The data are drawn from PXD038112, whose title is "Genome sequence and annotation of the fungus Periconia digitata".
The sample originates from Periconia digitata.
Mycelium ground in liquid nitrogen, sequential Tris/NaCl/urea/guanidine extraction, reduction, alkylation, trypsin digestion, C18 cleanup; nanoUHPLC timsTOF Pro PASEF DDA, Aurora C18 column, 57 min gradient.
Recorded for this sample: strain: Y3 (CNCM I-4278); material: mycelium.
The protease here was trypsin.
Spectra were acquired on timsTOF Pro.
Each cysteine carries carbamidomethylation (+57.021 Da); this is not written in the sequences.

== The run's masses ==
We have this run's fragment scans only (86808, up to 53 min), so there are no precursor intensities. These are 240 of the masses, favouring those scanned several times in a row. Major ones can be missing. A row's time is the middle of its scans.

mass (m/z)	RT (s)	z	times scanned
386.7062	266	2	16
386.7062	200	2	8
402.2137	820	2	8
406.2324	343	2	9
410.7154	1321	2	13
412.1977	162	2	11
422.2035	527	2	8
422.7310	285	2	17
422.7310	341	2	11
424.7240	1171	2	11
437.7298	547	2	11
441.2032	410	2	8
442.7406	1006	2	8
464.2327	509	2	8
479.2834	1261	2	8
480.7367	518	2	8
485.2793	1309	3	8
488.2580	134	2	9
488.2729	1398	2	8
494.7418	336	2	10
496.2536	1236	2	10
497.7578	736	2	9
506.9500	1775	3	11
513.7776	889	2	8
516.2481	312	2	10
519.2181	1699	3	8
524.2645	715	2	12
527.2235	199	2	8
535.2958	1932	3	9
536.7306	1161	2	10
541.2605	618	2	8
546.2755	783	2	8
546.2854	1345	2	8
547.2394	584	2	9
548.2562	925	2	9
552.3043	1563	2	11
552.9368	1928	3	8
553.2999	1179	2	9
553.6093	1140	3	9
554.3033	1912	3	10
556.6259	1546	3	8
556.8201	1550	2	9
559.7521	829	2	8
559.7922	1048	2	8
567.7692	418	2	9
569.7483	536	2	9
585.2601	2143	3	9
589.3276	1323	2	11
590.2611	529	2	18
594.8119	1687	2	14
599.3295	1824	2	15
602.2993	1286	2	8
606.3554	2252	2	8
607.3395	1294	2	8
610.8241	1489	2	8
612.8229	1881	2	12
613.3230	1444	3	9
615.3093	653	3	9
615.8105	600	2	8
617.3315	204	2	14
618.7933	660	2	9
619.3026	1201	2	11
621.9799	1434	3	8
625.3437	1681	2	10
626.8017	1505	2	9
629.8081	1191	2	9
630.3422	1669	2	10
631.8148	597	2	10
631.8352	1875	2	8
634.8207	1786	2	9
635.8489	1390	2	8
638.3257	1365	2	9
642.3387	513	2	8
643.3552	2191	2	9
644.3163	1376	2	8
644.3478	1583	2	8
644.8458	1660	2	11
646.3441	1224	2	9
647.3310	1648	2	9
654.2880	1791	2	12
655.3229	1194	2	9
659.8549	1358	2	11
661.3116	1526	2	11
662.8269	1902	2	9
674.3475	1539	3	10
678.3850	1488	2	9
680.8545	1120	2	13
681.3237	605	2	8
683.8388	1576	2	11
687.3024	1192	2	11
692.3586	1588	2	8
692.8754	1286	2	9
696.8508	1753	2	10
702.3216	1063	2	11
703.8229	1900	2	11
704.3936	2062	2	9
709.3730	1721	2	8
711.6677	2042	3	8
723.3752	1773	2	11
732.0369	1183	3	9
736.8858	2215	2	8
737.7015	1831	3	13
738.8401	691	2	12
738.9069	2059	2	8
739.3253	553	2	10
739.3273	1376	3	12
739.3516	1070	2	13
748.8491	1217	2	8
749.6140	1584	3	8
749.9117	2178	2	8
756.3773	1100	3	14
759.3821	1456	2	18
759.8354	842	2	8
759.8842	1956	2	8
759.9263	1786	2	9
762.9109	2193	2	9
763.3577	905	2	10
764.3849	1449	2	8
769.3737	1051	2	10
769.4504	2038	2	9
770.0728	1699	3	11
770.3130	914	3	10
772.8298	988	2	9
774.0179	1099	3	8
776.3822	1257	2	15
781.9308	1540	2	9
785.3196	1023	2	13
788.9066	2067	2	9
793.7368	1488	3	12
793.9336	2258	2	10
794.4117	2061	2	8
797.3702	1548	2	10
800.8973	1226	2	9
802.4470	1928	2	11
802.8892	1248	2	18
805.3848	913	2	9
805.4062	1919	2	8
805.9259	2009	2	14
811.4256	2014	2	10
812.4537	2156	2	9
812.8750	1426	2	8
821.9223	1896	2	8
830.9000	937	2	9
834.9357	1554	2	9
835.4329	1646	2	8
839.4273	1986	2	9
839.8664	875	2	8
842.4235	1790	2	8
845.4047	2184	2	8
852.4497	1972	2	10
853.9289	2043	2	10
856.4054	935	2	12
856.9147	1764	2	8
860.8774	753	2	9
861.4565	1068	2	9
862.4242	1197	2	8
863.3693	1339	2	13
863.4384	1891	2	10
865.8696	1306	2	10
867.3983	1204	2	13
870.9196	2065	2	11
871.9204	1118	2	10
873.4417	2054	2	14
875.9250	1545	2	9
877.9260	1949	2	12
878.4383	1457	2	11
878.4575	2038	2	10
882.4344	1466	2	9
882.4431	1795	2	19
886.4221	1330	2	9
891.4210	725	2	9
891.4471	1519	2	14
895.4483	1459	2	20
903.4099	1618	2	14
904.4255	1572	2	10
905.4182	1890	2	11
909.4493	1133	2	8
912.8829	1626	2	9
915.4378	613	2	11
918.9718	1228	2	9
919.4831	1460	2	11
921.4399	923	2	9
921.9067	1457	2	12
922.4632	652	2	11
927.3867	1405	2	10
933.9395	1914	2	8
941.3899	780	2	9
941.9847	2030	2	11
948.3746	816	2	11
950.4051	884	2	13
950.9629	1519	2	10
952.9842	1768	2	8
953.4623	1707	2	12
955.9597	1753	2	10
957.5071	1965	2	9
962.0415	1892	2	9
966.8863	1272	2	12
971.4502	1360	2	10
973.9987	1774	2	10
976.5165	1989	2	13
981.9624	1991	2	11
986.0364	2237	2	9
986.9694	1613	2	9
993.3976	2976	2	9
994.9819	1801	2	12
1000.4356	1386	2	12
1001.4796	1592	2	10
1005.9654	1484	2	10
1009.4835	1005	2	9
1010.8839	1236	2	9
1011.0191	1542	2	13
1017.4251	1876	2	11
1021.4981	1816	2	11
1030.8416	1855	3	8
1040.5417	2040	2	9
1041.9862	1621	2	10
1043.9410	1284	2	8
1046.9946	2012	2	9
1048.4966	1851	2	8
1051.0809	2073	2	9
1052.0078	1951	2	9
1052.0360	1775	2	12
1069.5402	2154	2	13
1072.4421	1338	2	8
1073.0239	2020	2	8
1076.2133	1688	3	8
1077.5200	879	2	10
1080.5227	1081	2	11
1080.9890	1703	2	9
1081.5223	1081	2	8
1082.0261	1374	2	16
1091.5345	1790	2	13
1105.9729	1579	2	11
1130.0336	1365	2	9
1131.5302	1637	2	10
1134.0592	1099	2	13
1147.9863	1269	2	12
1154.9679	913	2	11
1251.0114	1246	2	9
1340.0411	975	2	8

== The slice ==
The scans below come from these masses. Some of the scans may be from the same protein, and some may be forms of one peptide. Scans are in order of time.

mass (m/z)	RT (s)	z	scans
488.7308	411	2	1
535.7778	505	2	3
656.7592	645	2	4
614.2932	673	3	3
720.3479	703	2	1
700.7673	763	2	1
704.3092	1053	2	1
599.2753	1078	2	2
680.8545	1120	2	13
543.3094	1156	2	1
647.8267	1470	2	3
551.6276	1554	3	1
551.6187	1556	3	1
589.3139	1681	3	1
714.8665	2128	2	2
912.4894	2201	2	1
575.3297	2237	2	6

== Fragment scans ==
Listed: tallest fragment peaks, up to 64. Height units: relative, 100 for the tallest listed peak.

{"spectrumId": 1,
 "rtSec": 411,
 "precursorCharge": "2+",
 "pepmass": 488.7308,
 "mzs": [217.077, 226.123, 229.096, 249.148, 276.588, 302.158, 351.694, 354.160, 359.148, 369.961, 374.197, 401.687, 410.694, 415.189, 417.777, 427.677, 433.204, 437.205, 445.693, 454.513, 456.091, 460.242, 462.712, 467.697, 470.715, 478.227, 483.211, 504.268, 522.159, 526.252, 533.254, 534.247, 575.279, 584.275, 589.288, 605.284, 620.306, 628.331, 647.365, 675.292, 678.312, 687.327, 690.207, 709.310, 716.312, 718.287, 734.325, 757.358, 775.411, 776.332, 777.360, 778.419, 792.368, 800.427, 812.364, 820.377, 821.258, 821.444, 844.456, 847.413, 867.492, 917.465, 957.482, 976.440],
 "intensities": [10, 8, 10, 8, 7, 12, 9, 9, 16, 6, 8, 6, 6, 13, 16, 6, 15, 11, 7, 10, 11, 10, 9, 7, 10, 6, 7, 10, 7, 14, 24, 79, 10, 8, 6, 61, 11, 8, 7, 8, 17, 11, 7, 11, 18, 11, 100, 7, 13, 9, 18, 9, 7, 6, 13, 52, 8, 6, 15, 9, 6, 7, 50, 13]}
Best hit: ELEATEER
Conf.: 0.95
Protein: Coatomer subunit delta (PDIGIT_LOCUS9472, A0A9W4UJB6)
What each peak is: 734.325 is y6, 534.247 is y4, 605.284 is y5, 716.312 is y6-H2O, 433.204 is y3, 526.252 is b5-H2O, 415.189 is y3-H2O, 847.413 is y7, 354.160 is b3-H2O

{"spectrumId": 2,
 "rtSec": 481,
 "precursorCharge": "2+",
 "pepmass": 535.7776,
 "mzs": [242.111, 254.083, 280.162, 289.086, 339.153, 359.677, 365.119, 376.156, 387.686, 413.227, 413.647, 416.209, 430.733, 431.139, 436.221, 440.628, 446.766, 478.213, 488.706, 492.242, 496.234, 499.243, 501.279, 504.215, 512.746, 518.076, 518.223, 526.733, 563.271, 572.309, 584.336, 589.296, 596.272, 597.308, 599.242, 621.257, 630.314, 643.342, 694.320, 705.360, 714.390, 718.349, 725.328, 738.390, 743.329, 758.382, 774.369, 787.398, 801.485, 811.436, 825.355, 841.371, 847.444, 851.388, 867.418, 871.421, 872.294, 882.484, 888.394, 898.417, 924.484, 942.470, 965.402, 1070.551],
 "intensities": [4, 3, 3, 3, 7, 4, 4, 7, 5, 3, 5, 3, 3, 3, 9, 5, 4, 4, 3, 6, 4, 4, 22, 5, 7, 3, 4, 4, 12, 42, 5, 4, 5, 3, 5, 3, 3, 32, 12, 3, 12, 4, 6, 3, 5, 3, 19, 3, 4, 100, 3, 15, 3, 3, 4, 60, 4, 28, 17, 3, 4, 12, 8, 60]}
Best hit: TSAPAAAPASAR
Conf.: 0.99
Protein: Coatomer subunit delta (PDIGIT_LOCUS9472, A0A9W4UJB6)
What each peak is: 811.436 is y9, 1070.551 is p, 572.309 is y6, 643.342 is y7, 882.484 is y10, 501.279 is y5, 714.390 is y8, 242.111 is b3-H2O, 499.243 is b6, 738.390 is b9

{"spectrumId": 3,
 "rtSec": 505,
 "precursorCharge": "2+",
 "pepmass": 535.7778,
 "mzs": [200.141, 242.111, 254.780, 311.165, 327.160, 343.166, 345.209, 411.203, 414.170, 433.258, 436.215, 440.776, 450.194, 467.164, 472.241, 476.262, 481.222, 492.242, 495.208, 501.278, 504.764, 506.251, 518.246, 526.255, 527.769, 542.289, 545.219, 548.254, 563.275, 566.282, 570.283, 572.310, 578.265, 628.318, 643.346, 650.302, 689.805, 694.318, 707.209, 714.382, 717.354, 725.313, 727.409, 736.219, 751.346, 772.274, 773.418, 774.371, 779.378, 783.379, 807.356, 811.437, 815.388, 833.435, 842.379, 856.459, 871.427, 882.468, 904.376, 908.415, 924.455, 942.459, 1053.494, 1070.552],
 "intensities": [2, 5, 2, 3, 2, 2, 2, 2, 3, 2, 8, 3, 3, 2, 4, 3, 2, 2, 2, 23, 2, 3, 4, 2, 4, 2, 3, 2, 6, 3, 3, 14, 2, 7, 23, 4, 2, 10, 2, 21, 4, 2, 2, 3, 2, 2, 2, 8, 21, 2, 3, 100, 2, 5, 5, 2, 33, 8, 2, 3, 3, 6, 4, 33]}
Same precursor as scan 2 and at about the same time. The peaks in common include scan 2's y5, y6, y7, y8, y9 and y10.
Best hit: TSAPAAAPASAR
Conf.: 0.99
Protein: Coatomer subunit delta (PDIGIT_LOCUS9472, A0A9W4UJB6)
What each peak is: 811.437 is y9, 1070.552 is p, 643.346 is y7, 501.278 is y5, 714.382 is y8, 572.310 is y6, 882.468 is y10, 242.111 is b3-H2O, 570.283 is b7, 542.289 is a7

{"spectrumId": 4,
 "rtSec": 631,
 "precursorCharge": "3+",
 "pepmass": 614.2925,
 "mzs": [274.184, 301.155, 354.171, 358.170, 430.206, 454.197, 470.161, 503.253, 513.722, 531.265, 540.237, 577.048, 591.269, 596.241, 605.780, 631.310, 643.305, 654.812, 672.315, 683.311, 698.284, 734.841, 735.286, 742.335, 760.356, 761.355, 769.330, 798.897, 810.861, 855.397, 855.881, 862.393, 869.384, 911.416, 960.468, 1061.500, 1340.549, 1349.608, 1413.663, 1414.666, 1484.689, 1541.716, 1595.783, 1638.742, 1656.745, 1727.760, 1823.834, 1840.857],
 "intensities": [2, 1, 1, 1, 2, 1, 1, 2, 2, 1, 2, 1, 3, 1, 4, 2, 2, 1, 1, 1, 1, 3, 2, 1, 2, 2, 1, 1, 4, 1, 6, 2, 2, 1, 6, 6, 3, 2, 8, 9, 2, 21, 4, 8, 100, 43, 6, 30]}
Best hit: LADGASQHTTVEQDNVR
Conf.: 0.99
Protein: Coatomer subunit delta (PDIGIT_LOCUS9472, A0A9W4UJB6)
What each peak is: 1656.745 is y15, 1727.760 is y16, 1840.857 is p, 1541.716 is y14, 1414.666 is y12 M+1, 1413.663 is y12, 1638.742 is y15-H2O, 1061.500 is y9, 960.468 is y8, 855.881 is y16-NH3²⁺, 605.780 is b12²⁺, 591.269 is y10-NH3²⁺, 631.310 is y5, 1484.689 is y13, 760.356 is y6, 503.253 is y4, 643.305 is b7, 274.184 is y2, 430.206 is y7²⁺, 654.812 is y11-H2O²⁺, 531.265 is y9²⁺, 742.335 is y6-H2O, 855.397 is y16-H2O²⁺, 454.197 is SQHT internal

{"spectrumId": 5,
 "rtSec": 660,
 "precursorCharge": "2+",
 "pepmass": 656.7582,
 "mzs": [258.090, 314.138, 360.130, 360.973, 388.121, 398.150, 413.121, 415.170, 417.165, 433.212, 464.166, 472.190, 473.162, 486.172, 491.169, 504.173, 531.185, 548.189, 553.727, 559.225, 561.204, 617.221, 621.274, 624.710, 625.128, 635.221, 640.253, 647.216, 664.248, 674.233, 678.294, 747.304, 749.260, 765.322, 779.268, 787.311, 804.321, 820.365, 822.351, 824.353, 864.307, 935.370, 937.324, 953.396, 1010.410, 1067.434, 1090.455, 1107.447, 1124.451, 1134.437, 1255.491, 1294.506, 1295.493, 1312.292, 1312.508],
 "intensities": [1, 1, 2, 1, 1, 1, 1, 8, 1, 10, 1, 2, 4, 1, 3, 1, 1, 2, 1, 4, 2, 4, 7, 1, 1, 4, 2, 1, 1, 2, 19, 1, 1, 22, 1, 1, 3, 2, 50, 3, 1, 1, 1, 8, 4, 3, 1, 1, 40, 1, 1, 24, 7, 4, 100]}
Best hit: GMGGGMGSGGMGGGSR
Conf.: 0.99
Protein: Coatomer subunit delta (PDIGIT_LOCUS9472, A0A9W4UJB6)
What each peak is: 1312.508 is p, 822.351 is y10, 1124.451 is y14, 765.322 is y9, 678.294 is y8, 433.212 is y5, 953.396 is y11, 621.274 is y7, 473.162 is b6-H2O, 635.221 is b8, 1010.410 is y12, 617.221 is b8-H2O, 1067.434 is y13, 804.321 is y10-H2O, 491.169 is b6, 548.189 is b7, 360.130 is b5, 674.233 is b9-H2O, 1255.491 is y15, 747.304 is y9-H2O, 935.370 is y11-H2O, 749.260 is b10, 937.324 is b12, 553.727 is y14-H2O²⁺

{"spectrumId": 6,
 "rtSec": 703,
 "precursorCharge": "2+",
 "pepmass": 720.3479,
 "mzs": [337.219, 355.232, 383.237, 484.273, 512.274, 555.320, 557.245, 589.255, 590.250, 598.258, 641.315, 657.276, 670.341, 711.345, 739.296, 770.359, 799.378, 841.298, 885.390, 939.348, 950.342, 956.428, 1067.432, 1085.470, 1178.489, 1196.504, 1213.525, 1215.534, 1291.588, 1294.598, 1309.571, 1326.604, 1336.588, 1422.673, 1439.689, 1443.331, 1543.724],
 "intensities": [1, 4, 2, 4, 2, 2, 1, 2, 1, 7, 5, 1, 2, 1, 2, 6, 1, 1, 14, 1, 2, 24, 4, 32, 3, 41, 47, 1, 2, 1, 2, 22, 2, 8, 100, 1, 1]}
Best hit: ILQEADEEEHVK
Conf.: 0.99
Protein: Uncharacterized protein (PDIGIT_LOCUS15279, A0A9W4UTI7)
What each peak is: 1439.689 is p, 1213.525 is y10, 1196.504 is y10-NH3, 1085.470 is y9, 956.428 is y8, 1326.604 is y11, 885.390 is y7, 598.258 is y10-H2O²⁺, 770.359 is y6, 641.315 is y5, 355.232 is b3, 484.273 is b4, 589.255 is b10-NH3²⁺, 512.274 is y4, 670.341 is b6, 1309.571 is y11-NH3, 383.237 is y3, 711.345 is p-H2O²⁺, 799.378 is b7, 337.219 is b3-H2O

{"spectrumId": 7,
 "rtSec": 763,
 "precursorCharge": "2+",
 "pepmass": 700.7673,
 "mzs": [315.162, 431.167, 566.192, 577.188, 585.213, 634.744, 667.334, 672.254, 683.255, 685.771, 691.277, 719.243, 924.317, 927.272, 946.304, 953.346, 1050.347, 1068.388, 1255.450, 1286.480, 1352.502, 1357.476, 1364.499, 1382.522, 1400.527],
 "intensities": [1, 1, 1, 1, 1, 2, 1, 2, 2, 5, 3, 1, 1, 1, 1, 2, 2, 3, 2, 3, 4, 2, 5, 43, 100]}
Best hit: no peptide assigned

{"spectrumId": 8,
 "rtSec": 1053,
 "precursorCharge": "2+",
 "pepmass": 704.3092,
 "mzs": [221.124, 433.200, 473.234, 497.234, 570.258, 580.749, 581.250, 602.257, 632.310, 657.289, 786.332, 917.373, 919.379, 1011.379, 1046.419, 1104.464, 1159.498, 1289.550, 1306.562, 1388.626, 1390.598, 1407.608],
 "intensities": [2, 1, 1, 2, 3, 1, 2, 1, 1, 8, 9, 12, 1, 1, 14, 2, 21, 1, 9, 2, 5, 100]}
Best hit: TFLEMESHEER
Conf.: 0.99
Protein: Coatomer subunit delta (PDIGIT_LOCUS9472, A0A9W4UJB6)
What each peak is: 1407.608 is p, 1159.498 is y9, 1046.419 is y8, 917.373 is y7, 1306.562 is y10, 786.332 is y6, 657.289 is y5, 570.258 is y4, 221.124 is a2, 1104.464 is b9, 433.200 is y3, 1289.550 is y10-NH3, 473.234 is b4-H2O

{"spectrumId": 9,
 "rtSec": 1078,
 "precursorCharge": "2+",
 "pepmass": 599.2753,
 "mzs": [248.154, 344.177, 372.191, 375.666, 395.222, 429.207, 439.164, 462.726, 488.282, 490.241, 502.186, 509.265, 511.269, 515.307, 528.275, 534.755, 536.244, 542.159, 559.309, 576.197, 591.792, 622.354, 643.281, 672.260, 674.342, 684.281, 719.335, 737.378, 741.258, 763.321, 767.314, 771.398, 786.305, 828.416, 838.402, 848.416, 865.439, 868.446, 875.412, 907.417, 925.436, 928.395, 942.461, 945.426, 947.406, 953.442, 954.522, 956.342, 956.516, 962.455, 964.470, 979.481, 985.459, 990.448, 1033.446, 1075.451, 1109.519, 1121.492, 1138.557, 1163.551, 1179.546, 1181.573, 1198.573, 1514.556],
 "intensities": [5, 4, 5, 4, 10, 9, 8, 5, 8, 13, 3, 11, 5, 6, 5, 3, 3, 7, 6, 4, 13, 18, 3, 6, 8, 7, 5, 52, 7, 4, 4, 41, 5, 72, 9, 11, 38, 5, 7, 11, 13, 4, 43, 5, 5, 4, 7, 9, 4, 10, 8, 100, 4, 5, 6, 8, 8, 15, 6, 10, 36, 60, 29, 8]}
Best hit: SMNQDINFTK
Conf.: 0.99
Protein: Coatomer subunit delta (PDIGIT_LOCUS9472, A0A9W4UJB6)
What each peak is: 979.481 is y8, 737.378 is y6, 865.439 is y7, 622.354 is y5, 490.241 is y8²⁺, 848.416 is y7-NH3, 509.265 is y4, 962.455 is y8-NH3, 395.222 is y3, 1033.446 is b9-H2O, 672.260 is b6-NH3, 786.305 is b7-NH3, 248.154 is y2, 576.197 is b5

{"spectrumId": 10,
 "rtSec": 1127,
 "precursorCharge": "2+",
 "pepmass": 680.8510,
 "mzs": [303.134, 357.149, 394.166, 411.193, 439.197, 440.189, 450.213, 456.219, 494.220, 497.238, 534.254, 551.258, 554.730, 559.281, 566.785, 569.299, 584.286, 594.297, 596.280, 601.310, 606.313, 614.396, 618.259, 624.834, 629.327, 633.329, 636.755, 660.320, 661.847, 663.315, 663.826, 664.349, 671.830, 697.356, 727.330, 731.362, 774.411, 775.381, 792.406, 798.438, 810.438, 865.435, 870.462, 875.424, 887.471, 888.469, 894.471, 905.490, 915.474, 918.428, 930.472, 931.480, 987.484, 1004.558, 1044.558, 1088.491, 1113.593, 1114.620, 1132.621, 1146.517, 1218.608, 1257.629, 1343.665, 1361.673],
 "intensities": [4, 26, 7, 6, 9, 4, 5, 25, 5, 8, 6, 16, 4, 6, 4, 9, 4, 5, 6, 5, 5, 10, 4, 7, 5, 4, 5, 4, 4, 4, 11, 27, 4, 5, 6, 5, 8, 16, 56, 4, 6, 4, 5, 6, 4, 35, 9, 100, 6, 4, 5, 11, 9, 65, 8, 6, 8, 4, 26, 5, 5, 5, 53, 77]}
Best hit: NNQVIQLTDTSK
Conf.: 0.99
Protein: Coatomer subunit delta (PDIGIT_LOCUS9472, A0A9W4UJB6)
What each peak is: 905.490 is y8, 1004.558 is y9, 792.406 is y7, 888.469 is y8-NH3, 664.349 is y6, 357.149 is b3, 1132.621 is y10, 456.219 is b4, 775.381 is y7-NH3, 551.258 is y5, 894.471 is b8-NH3, 569.299 is b5, 439.197 is b4-NH3, 810.438 is b7, 450.213 is y4, 697.356 is b6, 1114.620 is y10-H2O, 887.471 is y8-H2O

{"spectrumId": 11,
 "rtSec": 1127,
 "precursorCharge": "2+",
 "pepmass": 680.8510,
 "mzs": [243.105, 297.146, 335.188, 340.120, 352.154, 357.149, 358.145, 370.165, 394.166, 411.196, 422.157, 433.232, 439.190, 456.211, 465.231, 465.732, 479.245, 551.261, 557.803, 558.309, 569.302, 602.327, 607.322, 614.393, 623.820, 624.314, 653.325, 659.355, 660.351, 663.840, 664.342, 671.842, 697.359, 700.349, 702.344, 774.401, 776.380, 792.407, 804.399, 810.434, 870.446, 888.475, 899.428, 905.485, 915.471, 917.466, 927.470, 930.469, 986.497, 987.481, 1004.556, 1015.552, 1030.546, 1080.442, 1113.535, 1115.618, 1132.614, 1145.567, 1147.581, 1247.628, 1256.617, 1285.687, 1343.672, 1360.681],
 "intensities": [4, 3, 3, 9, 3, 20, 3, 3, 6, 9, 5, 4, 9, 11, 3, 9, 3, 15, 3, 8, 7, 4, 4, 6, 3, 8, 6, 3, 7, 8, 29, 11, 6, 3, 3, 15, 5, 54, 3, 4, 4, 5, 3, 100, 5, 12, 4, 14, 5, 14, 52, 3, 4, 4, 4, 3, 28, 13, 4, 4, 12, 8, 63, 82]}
The same precursor as scan 10 and at about the same time. The peaks in common include scan 10's b6, b7, y5, y6, y7, y8, y9 and y10.
Best hit: NNQVIQLTDTSK
Conf.: 0.99
Protein: Coatomer subunit delta (PDIGIT_LOCUS9472, A0A9W4UJB6)
What each peak is: 905.485 is y8, 792.407 is y7, 1004.556 is y9, 664.342 is y6, 1132.614 is y10, 357.149 is b3, 551.261 is y5, 774.401 is y7-H2O, 456.211 is b4, 671.842 is p-H2O²⁺, 340.120 is b3-NH3, 439.190 is b4-NH3, 558.309 is y10-NH3²⁺, 569.302 is b5, 697.359 is b6, 888.475 is y8-NH3, 243.105 is NQ internal, 810.434 is b7, 623.820 is y11²⁺, 557.803 is y10-H2O²⁺, 335.188 is y3

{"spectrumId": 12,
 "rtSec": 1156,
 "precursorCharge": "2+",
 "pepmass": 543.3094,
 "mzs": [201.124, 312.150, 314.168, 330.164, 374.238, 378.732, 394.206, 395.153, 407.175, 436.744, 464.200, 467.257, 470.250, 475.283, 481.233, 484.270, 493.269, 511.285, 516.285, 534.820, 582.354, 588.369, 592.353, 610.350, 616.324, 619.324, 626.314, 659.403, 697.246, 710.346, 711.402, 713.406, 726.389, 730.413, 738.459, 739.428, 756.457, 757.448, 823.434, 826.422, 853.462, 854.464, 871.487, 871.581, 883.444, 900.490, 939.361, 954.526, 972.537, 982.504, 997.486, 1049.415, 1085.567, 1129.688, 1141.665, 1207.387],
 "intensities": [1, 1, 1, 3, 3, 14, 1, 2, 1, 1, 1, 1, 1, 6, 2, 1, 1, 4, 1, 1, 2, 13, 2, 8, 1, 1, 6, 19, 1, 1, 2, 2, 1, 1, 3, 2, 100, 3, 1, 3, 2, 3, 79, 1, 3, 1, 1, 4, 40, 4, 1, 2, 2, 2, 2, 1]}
Best hit: ITDPALTQVK
Conf.: 0.99
Protein: Coatomer subunit delta (PDIGIT_LOCUS9472, A0A9W4UJB6)
What each peak is: 756.457 is y7, 871.487 is y8, 972.537 is y9, 659.403 is y6, 378.732 is y7²⁺, 588.369 is y5, 610.350 is PALTQV internal, 475.283 is y4, 511.285 is PALTQ internal, 954.526 is y9-H2O, 854.464 is y8-NH3, 374.238 is y3, 330.164 is b3, 739.428 is y7-NH3, 312.150 is b3-H2O

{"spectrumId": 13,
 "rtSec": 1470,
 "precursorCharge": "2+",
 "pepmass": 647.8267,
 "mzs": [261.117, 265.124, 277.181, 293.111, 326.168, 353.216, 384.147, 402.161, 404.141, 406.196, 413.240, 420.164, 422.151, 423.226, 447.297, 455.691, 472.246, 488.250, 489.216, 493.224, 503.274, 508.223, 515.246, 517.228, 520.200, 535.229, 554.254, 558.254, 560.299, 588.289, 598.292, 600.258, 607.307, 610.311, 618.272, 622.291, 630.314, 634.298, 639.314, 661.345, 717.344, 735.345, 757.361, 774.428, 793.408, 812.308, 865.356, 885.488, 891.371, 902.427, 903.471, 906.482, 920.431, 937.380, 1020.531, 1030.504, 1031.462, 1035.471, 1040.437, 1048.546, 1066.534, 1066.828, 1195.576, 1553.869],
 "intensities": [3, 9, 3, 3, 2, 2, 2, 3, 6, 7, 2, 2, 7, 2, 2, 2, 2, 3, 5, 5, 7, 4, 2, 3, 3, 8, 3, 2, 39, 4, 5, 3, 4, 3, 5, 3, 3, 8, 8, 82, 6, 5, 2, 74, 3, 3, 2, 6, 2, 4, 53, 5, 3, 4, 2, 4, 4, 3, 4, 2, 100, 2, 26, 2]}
Best hit: VEYELTGGDALK
Conf.: 0.99
Protein: Coatomer subunit delta (PDIGIT_LOCUS9472, A0A9W4UJB6)
What each peak is: 1066.534 is y10, 661.345 is y7, 774.428 is y8, 903.471 is y9, 560.299 is y6, 1195.576 is y11, 639.314 is p-NH3²⁺, 634.298 is b5, 406.196 is YEL internal, 422.151 is EYE internal, 503.274 is y5, 404.141 is EYE-H2O internal, 717.344 is b6-H2O, 598.292 is y11²⁺, 735.345 is b6, 293.111 is EY internal

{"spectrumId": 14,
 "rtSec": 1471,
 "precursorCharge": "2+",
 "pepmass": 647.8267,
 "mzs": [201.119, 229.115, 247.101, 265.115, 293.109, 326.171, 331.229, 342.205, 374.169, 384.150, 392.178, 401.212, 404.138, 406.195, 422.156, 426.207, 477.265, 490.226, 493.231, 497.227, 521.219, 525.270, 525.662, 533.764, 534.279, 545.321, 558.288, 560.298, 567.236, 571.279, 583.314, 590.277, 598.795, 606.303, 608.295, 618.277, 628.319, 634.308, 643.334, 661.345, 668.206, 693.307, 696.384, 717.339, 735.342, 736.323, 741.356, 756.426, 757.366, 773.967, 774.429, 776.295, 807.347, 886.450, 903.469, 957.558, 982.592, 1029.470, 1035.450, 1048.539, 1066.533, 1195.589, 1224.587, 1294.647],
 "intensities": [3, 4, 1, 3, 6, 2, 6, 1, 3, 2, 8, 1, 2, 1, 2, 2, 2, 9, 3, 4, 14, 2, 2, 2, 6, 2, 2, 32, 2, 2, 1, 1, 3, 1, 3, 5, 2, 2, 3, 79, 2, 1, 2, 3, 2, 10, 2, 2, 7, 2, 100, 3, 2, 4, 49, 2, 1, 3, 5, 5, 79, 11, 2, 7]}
Same precursor as scan 13 and at about the same time. Shared peaks include that scan's b5, b6, y6, y7, y8, y9, y10 and y11.
Best hit: VEYELTGGDALK
Conf.: 0.99
Protein: Coatomer subunit delta (PDIGIT_LOCUS9472, A0A9W4UJB6)
What each peak is: 774.429 is y8, 661.345 is y7, 1066.533 is y10, 903.469 is y9, 560.298 is y6, 521.219 is b4, 1195.589 is y11, 392.178 is b3, 1294.647 is p, 331.229 is y3, 293.109 is EY internal, 1035.450 is b10, 229.115 is b2, 886.450 is y9-NH3, 201.119 is a2, 717.339 is b6-H2O, 265.115 is EY-CO internal, 374.169 is b3-H2O, 643.334 is y7-H2O, 533.764 is y10²⁺, 756.426 is y8-H2O, 735.342 is b6, 634.308 is b5, 606.303 is a5, 406.195 is YEL internal

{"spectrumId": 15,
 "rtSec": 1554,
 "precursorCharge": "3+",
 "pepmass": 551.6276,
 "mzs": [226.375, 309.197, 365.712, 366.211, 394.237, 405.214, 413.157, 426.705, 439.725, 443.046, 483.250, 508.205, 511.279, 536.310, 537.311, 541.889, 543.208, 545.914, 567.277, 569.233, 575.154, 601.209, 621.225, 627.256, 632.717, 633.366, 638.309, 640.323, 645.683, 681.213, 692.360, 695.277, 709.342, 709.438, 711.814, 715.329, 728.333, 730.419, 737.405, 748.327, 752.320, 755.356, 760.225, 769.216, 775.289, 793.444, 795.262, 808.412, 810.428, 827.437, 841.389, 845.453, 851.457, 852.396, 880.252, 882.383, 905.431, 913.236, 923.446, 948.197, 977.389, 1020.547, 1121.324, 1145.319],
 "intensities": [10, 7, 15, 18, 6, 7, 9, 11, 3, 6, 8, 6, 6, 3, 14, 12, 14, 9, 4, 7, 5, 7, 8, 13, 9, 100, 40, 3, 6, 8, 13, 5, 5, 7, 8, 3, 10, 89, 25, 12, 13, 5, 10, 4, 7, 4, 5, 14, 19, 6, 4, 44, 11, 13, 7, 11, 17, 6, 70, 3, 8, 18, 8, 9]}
Best hit: APKPEDVADPPITFR
Conf.: 0.90
Protein: Coatomer subunit delta (PDIGIT_LOCUS9472, A0A9W4UJB6)
What each peak is: 633.366 is y5, 730.419 is y6, 923.446 is b9, 845.453 is y7, 638.309 is b6, 905.431 is b9-H2O, 365.712 is y6²⁺, 808.412 is b8, 627.256 is PEDVAD internal, 827.437 is y7-H2O, 394.237 is b4, 536.310 is y4

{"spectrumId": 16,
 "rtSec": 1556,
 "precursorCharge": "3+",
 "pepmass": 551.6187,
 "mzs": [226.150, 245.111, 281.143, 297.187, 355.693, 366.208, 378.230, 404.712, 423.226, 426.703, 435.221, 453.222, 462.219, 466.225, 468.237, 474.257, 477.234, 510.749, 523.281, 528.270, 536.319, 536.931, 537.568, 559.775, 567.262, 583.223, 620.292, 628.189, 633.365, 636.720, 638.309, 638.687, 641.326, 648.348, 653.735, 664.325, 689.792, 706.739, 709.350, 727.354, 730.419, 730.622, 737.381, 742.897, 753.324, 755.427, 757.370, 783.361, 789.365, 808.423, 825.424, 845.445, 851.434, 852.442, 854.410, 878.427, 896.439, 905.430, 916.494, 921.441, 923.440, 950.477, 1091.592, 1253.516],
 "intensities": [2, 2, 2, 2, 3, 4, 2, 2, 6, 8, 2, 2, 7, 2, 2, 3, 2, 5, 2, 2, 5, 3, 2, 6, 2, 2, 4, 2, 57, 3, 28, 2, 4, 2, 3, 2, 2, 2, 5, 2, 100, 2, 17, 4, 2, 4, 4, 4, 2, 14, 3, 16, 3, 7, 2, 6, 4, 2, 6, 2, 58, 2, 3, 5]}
Same precursor as scan 15 and at about the same time. The peaks in common include scan 15's b6, b8, b9, y4, y5, y6 and y7.
Best hit: APKPEDVADPPITFR
Conf.: 0.99
Protein: Coatomer subunit delta (PDIGIT_LOCUS9472, A0A9W4UJB6)
What each peak is: 730.419 is y6, 923.440 is b9, 633.365 is y5, 638.309 is b6, 737.381 is b7, 845.445 is y7, 808.423 is b8, 462.219 is b9²⁺, 916.494 is y8, 423.226 is y7²⁺, 510.749 is b10²⁺, 536.319 is y4, 620.292 is b6-H2O, 742.897 is y13²⁺, 297.187 is b3, 523.281 is b5, 905.430 is b9-H2O, 453.222 is b9-H2O²⁺, 404.712 is b8²⁺

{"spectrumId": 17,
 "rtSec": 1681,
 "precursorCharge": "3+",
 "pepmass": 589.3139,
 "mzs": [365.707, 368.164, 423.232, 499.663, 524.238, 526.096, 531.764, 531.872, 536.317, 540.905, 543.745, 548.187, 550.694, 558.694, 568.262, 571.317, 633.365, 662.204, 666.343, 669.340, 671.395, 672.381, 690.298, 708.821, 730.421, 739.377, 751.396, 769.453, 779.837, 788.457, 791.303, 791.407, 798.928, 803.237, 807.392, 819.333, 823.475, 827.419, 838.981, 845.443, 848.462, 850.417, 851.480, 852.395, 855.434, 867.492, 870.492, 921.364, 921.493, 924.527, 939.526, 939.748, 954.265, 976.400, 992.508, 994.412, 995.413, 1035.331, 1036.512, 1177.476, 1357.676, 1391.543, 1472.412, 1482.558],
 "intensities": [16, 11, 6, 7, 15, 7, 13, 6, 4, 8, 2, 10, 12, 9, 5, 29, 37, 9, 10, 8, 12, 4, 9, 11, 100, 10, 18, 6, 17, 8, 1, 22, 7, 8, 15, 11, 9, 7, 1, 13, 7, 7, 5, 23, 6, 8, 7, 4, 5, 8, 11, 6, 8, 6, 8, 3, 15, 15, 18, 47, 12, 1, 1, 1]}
Relative to scan 15, this peptide measures about 113.06 Da heavier. Shared peaks include that scan's y4, y5, y6, y6²⁺ and y7. Shifted by that mass: that scan's b9 to 1036.512 (b10 here).
Best hit: LAPKPEDVADPPITFR
Conf.: 0.90
Protein: Coatomer subunit delta (PDIGIT_LOCUS9472, A0A9W4UJB6)
What each peak is: 730.421 is y6, 633.365 is y5, 791.407 is y14²⁺, 751.396 is b7, 1036.512 is b10, 365.707 is y6²⁺, 845.443 is y7, 666.343 is PKPEDV internal, 827.419 is y7-H2O, 423.232 is y3, 921.493 is b9, 536.317 is y4

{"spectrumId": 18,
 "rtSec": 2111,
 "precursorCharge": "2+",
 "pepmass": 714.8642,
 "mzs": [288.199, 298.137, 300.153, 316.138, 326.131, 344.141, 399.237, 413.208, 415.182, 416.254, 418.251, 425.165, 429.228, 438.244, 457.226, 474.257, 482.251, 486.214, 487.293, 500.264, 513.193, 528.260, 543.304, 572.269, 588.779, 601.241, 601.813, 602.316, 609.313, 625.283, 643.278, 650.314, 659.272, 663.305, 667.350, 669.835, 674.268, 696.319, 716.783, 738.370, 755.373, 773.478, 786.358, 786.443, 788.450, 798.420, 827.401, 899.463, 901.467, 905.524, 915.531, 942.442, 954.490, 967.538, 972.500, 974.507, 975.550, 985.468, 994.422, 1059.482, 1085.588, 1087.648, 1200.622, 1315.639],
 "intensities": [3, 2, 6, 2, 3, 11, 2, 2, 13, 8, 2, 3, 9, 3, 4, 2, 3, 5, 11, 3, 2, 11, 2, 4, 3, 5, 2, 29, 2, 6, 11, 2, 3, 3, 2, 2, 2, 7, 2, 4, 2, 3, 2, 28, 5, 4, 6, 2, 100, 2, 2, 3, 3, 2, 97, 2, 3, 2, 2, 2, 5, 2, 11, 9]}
Best hit: IDDLADALDAGALR
Conf.: 0.99
Protein: Uncharacterized protein (PDIGIT_LOCUS15279, A0A9W4UTI7)
What each peak is: 901.467 is y9, 972.500 is y10, 602.316 is y6, 786.443 is y8, 528.260 is b5, 643.278 is b6, 344.141 is b3, 1200.622 is y12, 487.293 is y5, 429.228 is a4, 1315.639 is y13, 416.254 is y4, 696.319 is b7-H2O, 625.283 is b6-H2O, 827.401 is b8, 300.153 is DLA internal, 1085.588 is y11, 457.226 is b4, 500.264 is a5, 942.442 is b9, 326.131 is b3-H2O, 954.490 is y10-H2O, 288.199 is y2, 543.304 is y11²⁺, 399.237 is y4-NH3

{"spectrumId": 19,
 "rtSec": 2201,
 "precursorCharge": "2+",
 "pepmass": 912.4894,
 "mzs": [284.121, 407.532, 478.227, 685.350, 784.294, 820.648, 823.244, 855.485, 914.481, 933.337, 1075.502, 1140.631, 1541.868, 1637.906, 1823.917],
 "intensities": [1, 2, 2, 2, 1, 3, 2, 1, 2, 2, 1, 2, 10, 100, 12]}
Best hit: unassigned

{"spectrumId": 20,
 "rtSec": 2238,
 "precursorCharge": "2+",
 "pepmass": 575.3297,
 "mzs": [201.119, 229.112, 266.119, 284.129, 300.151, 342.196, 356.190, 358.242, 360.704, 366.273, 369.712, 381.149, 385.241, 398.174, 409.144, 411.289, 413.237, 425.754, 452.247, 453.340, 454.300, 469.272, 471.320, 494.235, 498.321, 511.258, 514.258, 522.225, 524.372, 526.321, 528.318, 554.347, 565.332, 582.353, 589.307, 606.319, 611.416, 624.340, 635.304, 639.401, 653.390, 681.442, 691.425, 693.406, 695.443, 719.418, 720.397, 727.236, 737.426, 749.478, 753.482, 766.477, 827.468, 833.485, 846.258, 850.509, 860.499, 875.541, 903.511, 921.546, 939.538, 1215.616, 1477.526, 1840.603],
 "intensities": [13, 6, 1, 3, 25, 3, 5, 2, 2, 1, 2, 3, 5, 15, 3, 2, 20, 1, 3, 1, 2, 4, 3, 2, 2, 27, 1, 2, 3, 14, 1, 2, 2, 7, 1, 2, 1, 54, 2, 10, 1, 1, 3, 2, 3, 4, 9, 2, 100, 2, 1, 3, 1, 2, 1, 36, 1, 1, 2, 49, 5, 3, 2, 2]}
Best hit: none found

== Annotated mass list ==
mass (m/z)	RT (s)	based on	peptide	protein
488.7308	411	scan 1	ELEATEER	Coatomer subunit delta (A0A9W4UJB6)
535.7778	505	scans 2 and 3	TSAPAAAPASAR	Coatomer subunit delta (A0A9W4UJB6)
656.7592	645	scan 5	GMGGGMGSGGMGGGSR	Coatomer subunit delta (A0A9W4UJB6)
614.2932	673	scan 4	LADGASQHTTVEQDNVR	Coatomer subunit delta (A0A9W4UJB6)
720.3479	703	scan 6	ILQEADEEEHVK	Uncharacterized protein (A0A9W4UTI7)
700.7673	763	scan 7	unknown	-
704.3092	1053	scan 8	TFLEMESHEER	Coatomer subunit delta (A0A9W4UJB6)
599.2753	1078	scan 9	SMNQDINFTK	Coatomer subunit delta (A0A9W4UJB6)
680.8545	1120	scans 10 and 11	NNQVIQLTDTSK	Coatomer subunit delta (A0A9W4UJB6)
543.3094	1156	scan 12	ITDPALTQVK	Coatomer subunit delta (A0A9W4UJB6)
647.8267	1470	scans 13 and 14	VEYELTGGDALK	Coatomer subunit delta (A0A9W4UJB6)
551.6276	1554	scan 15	APKPEDVADPPITFR	Coatomer subunit delta (A0A9W4UJB6)
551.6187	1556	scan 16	APKPEDVADPPITFR	Coatomer subunit delta (A0A9W4UJB6)
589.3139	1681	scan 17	LAPKPEDVADPPITFR	Coatomer subunit delta (A0A9W4UJB6)
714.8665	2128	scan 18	IDDLADALDAGALR	Uncharacterized protein (A0A9W4UTI7)
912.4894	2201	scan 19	unknown	-
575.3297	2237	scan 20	unknown	-

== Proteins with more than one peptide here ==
- Scans 1, 2, 3, 4, 5, 8, 9, 10, 11, 12, 13, 14, 15, 16 and 17: 11 peptides of Coatomer subunit delta (PDIGIT_LOCUS9472, A0A9W4UJB6). These scans cover residues 39-55, 132-142, 152-159, 179-194, 266-277, 318-327, 353-364, 379-394, 408-419 and 501-510 of its 522 residues.
- Scans 6 and 18: 2 peptides of Uncharacterized protein (PDIGIT_LOCUS15279, A0A9W4UTI7). These scans cover residues 286-299 and 720-731 of its 834 residues.